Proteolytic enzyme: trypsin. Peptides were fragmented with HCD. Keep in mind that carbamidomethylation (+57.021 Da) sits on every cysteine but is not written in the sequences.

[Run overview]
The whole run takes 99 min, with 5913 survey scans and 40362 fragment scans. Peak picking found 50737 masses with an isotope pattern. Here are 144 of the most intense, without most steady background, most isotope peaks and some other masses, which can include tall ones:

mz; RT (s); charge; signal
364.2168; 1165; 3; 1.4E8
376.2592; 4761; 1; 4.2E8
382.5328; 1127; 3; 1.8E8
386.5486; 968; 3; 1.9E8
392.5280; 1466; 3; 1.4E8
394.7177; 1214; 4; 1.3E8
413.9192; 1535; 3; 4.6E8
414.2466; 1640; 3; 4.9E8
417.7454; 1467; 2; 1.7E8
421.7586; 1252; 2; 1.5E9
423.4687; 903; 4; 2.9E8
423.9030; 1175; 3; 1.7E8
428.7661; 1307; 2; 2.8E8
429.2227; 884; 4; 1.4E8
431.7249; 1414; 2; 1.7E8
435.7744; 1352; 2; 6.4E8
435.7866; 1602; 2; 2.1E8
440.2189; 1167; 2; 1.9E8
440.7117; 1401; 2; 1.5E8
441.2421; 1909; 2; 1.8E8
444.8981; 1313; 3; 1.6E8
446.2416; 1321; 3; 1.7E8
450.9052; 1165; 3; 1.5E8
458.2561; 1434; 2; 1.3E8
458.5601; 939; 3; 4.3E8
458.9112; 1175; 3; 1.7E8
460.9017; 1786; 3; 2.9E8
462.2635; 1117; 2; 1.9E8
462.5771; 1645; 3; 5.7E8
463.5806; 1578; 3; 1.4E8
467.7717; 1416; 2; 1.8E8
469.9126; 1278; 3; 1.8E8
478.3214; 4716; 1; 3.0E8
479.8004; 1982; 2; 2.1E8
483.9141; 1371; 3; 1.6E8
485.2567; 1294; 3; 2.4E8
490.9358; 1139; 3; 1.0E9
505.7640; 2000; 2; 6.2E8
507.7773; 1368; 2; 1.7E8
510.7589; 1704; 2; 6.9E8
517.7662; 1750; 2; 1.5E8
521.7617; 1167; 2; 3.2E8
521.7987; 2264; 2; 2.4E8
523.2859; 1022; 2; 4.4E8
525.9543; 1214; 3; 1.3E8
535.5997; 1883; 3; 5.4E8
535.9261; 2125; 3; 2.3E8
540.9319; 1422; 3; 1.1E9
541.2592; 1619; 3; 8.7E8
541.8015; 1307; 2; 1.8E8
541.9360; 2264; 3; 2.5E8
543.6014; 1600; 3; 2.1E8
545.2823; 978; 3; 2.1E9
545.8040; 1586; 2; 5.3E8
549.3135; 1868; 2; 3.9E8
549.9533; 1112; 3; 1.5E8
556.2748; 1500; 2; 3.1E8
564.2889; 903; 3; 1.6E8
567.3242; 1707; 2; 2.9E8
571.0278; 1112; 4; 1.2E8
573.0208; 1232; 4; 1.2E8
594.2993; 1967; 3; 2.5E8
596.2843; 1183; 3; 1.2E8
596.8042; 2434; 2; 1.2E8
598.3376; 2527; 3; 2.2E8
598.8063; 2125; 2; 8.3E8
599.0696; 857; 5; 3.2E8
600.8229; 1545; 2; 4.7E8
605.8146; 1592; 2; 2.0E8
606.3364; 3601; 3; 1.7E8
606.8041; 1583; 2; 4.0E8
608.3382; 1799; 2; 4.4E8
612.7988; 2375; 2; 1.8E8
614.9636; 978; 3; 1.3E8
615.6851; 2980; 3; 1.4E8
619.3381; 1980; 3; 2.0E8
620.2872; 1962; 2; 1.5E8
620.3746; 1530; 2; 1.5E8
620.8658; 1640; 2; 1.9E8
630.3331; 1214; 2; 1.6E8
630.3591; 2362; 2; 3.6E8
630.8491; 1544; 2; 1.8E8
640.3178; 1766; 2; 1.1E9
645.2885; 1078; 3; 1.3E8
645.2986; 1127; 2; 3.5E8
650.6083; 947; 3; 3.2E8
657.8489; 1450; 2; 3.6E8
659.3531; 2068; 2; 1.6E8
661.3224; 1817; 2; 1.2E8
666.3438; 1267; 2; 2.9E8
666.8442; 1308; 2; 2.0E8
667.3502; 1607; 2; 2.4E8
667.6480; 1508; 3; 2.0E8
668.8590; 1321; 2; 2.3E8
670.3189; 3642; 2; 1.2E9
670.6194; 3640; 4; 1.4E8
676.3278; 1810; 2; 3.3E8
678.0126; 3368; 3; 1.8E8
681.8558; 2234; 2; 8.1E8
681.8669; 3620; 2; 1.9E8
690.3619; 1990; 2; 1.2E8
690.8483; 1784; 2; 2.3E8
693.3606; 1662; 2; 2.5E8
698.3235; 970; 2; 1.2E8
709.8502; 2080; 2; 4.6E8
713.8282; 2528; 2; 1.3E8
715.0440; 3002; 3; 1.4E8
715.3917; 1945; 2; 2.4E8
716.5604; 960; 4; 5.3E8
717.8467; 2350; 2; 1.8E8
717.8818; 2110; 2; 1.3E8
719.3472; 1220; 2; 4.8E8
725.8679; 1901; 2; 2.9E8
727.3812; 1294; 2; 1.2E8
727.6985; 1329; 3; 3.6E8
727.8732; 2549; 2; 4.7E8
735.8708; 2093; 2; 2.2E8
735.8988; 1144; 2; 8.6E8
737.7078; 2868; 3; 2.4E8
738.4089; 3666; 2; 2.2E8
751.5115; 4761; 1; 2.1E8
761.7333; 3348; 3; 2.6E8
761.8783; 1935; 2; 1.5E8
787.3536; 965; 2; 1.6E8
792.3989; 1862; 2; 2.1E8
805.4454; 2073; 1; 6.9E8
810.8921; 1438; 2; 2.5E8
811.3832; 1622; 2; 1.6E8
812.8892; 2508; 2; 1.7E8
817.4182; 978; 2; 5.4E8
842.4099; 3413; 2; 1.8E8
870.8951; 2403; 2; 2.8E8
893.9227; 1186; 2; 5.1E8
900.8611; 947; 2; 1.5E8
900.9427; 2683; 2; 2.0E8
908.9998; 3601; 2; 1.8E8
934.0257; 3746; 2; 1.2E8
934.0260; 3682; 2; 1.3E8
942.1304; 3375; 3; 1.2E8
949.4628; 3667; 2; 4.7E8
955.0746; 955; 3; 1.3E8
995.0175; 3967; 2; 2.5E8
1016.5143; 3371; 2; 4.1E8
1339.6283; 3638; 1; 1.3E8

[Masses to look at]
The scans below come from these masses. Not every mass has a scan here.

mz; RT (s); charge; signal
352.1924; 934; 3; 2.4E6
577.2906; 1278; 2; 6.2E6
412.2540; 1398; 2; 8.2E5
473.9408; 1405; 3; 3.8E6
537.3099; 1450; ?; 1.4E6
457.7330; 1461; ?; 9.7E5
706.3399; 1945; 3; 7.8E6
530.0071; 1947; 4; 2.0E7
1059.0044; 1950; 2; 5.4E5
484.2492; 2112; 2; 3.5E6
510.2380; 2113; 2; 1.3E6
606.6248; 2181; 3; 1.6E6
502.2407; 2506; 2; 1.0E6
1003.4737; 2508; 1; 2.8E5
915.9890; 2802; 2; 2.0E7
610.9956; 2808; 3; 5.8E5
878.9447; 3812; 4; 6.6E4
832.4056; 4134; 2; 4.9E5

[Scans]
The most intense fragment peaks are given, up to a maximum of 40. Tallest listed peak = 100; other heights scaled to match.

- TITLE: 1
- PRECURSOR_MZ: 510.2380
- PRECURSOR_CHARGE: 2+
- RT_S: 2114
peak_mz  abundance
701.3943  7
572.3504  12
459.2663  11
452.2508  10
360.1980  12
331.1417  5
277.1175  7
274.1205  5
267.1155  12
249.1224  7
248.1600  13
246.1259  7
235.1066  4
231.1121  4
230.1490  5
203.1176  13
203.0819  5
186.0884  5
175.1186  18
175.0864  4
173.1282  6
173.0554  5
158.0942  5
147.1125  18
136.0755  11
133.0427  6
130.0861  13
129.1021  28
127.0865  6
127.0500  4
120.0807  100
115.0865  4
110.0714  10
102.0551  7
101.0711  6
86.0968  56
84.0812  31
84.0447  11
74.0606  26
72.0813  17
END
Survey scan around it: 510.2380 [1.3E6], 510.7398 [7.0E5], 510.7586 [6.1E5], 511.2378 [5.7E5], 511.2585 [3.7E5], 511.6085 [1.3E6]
Peak assignments: 147.1125 y1; 248.1600 y2; 452.2508 y4; 129.1021 y1-18; 130.0861 y1-17; 230.1490 y2-18; 231.1121 b2-64; 267.1155 a2; 246.1259 internal-CI-28; 249.1224 internal-FT; 274.1205 internal-CI; 331.1417 internal-CIG; 74.0606 immonium T; 84.0812 immonium K-17; 86.0968 immonium L/I; 120.0807 immonium F; 133.0427 immonium C(cam)
First choice: M[+15.9949]FCIGFTK (90%)

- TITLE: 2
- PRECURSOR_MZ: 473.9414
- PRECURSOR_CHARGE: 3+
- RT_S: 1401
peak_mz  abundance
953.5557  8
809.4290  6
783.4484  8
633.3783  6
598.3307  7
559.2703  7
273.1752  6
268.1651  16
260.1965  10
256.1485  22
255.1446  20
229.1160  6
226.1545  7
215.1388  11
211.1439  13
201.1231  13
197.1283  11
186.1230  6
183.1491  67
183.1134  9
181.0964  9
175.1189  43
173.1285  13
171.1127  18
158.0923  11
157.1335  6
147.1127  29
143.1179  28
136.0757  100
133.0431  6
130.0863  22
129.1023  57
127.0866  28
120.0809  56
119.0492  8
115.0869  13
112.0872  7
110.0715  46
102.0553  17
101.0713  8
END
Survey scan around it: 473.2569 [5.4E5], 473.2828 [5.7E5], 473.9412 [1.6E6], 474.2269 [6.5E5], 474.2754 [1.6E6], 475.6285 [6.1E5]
Peak assignments: no assignments
First choice: none found

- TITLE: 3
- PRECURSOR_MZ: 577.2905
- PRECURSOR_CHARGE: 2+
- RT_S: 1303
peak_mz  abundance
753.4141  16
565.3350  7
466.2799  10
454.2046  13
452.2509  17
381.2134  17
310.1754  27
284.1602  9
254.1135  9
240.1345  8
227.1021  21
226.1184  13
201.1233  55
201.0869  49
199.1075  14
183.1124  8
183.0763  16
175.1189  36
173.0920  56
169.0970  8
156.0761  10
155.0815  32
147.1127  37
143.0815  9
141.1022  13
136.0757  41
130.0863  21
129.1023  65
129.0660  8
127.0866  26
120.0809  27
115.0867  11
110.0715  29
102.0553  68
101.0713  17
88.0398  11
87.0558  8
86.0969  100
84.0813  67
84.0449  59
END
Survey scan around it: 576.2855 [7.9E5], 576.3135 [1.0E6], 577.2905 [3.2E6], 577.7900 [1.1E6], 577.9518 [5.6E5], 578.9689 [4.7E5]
Peak assignments: 147.1127 y1; 310.1754 y2; 381.2134 y3; 452.2509 y4; 565.3350 y5; 753.4141 y7; 201.0869 b2; 129.1023 y1-18; 130.0863 y1-17; 183.0763 b2-18; 254.1135 b3-18; 102.0553 a1; 173.0920 a2; 115.0867 internal-AA-28; 143.0815 internal-AA; 84.0449 immonium E-18; 84.0813 immonium K-17; 86.0969 immonium L/I; 136.0757 immonium Y
First choice: EAAESTLAAYK (99%)

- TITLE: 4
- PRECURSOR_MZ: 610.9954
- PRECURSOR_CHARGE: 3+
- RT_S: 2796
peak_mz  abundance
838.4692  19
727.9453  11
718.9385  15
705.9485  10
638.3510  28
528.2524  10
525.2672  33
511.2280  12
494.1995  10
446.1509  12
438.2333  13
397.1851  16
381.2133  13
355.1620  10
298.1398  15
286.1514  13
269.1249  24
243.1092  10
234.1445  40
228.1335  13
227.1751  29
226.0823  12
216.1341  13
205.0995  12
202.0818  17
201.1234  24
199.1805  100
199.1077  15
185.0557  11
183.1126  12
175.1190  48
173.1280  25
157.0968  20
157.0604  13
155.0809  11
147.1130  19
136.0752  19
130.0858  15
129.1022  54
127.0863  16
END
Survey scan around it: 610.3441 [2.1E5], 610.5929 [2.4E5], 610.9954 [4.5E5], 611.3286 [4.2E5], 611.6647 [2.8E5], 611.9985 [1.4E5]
Peak assignments: 147.1130 y1; 234.1445 y2; 381.2133 y3; 438.2333 y4; 525.2672 y5; 638.3510 y6; 838.4692 y8; 227.1751 b2; 129.1022 y1-18; 130.0858 y1-17; 216.1341 y2-18; 199.1805 a2; 269.1249 internal-PGN; 397.1851 internal-PGNQ; 511.2280 internal-PGNQN
First choice: LLPGNQNQQSILSGFSK (99%)

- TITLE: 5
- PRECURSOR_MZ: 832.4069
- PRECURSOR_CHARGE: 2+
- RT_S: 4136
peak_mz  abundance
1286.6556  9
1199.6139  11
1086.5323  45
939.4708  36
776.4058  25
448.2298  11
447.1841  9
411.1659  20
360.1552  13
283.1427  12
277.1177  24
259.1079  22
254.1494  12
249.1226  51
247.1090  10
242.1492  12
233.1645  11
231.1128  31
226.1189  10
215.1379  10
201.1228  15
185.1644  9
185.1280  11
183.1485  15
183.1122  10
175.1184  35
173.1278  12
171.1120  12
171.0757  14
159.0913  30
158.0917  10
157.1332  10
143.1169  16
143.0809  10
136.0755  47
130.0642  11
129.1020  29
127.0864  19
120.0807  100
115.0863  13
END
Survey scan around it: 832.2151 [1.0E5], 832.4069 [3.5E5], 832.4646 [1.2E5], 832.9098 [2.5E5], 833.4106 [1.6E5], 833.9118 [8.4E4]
Peak assignments: 175.1184 y1; 448.2298 y3; 776.4058 y6; 939.4708 y7; 1086.5323 y8; 1199.6139 y9; 1286.6556 y10; 277.1177 b2; 158.0917 y1-17; 259.1079 b2-18; 360.1552 b3-18; 447.1841 b4-18; 249.1226 a2; 173.1278 internal-SL-28; 183.1122 internal-SL-18; 201.1228 internal-SL; 242.1492 internal-LQ; 120.0807 immonium F; 136.0755 immonium Y; 159.0913 immonium W
First choice: EFTSLFYSLQSWR (99%)

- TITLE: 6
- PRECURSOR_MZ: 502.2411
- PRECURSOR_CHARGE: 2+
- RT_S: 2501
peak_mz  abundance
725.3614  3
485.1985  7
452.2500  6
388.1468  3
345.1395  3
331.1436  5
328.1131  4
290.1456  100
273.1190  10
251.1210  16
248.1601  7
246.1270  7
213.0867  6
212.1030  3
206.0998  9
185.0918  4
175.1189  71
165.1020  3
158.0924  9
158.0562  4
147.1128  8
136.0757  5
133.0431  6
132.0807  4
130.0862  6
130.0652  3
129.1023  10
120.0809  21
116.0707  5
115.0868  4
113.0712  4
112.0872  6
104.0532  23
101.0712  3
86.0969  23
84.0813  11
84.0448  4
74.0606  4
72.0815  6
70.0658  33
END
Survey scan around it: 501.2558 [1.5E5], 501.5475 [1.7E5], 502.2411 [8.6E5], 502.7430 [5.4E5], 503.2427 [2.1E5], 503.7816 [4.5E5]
Relative to scan 1, the neutral mass is about 15.99 Da lighter. The peaks in common include that scan's y1, y2 and y4.
Peak assignments: 147.1128 y1; 248.1601 y2; 452.2500 y4; 725.3614 y6; 129.1023 y1-18; 130.0862 y1-17; 251.1210 a2; 331.1436 internal-CIG; 74.0606 immonium T; 84.0813 immonium K-17; 86.0969 immonium L/I; 104.0532 immonium M; 120.0809 immonium F; 133.0431 immonium C(cam)
First choice: MFCIGFTK (99%)

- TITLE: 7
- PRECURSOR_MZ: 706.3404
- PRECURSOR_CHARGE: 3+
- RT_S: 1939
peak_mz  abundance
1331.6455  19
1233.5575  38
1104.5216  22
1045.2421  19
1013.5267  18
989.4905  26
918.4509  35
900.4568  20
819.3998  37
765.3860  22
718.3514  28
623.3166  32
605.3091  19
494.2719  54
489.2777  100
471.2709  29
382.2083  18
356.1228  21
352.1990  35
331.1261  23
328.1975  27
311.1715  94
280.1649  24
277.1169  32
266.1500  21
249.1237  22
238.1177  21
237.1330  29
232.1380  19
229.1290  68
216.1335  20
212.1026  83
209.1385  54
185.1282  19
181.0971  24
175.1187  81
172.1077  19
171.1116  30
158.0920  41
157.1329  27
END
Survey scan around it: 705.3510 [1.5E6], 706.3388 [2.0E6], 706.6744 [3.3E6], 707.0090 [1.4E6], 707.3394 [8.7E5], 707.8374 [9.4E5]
Peak assignments: 175.1187 y1; 494.2719 y4; 623.3166 y5; 918.4509 y8; 989.4905 y9; 1104.5216 y10; 1331.6455 y12; 1013.5267 b9; 158.0920 y1-17; 605.3091 y5-18; 900.4568 y8-18; 352.1990 internal-TIH
First choice: GTFETIHVQDATGHEFATR (90%)

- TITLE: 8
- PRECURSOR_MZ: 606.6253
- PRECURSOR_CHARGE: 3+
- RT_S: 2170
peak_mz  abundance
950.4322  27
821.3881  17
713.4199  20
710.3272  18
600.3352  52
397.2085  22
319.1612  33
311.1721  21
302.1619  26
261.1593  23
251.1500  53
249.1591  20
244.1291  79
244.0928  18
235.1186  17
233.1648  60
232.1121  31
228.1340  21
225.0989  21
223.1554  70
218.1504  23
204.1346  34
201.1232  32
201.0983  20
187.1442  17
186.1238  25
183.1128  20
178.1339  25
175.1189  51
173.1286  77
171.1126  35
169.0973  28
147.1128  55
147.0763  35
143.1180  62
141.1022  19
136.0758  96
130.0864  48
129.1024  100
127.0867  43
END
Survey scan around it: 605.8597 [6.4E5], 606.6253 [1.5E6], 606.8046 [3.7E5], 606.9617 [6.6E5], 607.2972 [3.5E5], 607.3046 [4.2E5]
Peak assignments: 147.1128 y1; 218.1504 y2; 251.1500 b2; 710.3272 b6; 129.1024 y1-18; 130.0864 y1-17; 201.1232 y2-17; 223.1554 a2; 136.0758 immonium Y
First choice: HLCVEAISHYGDFAAK (90%)

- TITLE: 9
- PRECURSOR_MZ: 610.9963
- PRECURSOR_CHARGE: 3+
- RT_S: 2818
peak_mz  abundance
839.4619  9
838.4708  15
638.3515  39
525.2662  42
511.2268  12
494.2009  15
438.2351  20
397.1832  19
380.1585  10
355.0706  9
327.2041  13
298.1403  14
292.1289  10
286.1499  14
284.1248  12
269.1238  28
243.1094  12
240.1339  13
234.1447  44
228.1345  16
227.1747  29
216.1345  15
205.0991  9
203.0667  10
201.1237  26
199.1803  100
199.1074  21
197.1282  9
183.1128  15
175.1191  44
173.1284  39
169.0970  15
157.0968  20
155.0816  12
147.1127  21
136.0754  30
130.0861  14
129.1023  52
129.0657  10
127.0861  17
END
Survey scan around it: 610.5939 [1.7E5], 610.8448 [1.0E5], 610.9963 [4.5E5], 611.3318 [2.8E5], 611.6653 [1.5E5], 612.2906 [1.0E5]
The same precursor as scan 4 and at about the same time. Shared peaks include that scan's b2, y1, y2, y4, y5, y6 and y8.
Peak assignments: 147.1127 y1; 234.1447 y2; 438.2351 y4; 525.2662 y5; 638.3515 y6; 838.4708 y8; 227.1747 b2; 129.1023 y1-18; 130.0861 y1-17; 216.1345 y2-18; 199.1803 a2; 269.1238 internal-PGN; 292.1289 internal-SGF; 397.1832 internal-PGNQ; 511.2268 internal-PGNQN
First choice: LLPGNQNQQSILSGFSK (90%)

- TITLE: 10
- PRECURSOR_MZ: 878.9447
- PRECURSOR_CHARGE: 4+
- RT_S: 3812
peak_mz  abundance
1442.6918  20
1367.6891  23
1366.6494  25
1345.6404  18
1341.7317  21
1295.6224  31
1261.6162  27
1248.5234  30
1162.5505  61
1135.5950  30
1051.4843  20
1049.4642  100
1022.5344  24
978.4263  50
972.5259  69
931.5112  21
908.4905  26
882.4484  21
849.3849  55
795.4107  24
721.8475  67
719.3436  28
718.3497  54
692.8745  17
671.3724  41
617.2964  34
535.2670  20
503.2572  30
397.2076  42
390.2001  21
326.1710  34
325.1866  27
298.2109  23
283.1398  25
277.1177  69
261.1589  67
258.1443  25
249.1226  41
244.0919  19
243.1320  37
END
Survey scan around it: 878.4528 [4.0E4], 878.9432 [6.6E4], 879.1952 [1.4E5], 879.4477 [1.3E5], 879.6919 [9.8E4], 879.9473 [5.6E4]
Peak assignments: 503.2572 y5; 617.2964 y6; 718.3497 y7; 849.3849 y8; 978.4263 y9; 1049.4642 y10; 1162.5505 y11; 1261.6162 y12; 795.4107 b7; 908.4905 b8; 1022.5344 b9; 258.1443 internal-GVT; 325.1866 internal-INP
First choice: KFGVTDFINPK[+43.0058]DHEKPVQQVIAEMTNGGVDR (20%); KFGVTDFINPKDHEK[+43.0058]PVQQVIAEMTNGGVDR (15%)

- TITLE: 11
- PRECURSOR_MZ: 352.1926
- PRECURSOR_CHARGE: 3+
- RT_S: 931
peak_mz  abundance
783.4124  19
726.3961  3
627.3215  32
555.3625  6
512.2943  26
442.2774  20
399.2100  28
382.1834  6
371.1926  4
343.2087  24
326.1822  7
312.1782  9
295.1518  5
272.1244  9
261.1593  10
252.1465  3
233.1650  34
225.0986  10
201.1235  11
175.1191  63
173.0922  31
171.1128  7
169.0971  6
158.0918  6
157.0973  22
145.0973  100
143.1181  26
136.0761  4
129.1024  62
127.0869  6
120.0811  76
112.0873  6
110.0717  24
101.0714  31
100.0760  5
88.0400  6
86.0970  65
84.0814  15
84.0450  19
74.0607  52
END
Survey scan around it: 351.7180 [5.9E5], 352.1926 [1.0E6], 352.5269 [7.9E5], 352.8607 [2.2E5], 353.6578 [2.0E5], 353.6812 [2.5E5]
Peak assignments: 175.1191 y1; 312.1782 y2; 399.2100 y3; 512.2943 y4; 627.3215 y5; 726.3961 y6; 783.4124 y7; 173.0922 b2; 158.0918 y1-17; 295.1518 y2-17; 382.1834 y3-17; 74.0607 a1; 145.0973 a2; 129.1024 internal-VG-28; 143.1181 internal-AV-28; 157.0973 internal-VG; 171.1128 internal-AV; 201.1235 internal-IS; 225.0986 internal-SH; 272.1244 internal-GVD; 371.1926 internal-VGVD; 86.0970 immonium L/I; 88.0400 immonium D; 110.0717 immonium H; 112.0873 immonium R-17
First choice: TAVGVDISHR (99%)

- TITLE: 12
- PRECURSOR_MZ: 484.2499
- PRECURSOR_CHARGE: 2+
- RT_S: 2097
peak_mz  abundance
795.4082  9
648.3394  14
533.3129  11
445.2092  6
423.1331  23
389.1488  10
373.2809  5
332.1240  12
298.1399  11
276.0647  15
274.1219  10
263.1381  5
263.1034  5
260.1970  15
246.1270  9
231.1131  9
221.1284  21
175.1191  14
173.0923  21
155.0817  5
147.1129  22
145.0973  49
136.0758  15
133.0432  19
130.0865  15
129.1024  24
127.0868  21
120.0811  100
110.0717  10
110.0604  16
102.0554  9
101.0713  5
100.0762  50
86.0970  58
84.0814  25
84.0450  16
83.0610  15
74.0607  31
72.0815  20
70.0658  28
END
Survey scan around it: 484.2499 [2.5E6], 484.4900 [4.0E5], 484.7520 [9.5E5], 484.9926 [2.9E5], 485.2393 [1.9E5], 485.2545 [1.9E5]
Peak assignments: 147.1129 y1; 260.1970 y2; 373.2809 y3; 533.3129 y4; 648.3394 y5; 795.4082 y6; 173.0923 b2; 129.1024 y1-18; 130.0865 y1-17; 155.0817 b2-18; 145.0973 a2; 246.1270 internal-CL-28; 263.1034 internal-FD; 274.1219 internal-CL; 276.0647 internal-DC; 389.1488 internal-DCL; 423.1331 internal-FDC; 74.0607 immonium T; 84.0814 immonium K-17; 86.0970 immonium L/I; 120.0811 immonium F; 133.0432 immonium C(cam)
First choice: ATFDCLLK (99%)

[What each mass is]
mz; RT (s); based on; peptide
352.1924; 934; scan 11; TAVGVDISHR
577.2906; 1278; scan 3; EAAESTLAAYK
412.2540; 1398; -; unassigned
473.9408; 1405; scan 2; unassigned
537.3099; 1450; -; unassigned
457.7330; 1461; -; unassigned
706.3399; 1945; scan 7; GTFETIHVQDATGHEFATR
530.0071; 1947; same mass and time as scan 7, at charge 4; GTFETIHVQDATGHEFATR
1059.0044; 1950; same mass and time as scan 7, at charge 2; GTFETIHVQDATGHEFATR
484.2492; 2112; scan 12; ATFDCLLK
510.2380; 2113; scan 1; M[+15.9949]FCIGFTK
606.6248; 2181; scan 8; HLCVEAISHYGDFAAK
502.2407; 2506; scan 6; MFCIGFTK
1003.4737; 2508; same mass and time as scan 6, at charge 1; MFCIGFTK
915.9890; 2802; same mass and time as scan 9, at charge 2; LLPGNQNQQSILSGFSK
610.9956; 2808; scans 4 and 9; LLPGNQNQQSILSGFSK
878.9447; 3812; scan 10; KFGVTDFINPK[+43.0058]DHEKPVQQVIAEMTNGGVDR (only a guess)
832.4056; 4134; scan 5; EFTSLFYSLQSWR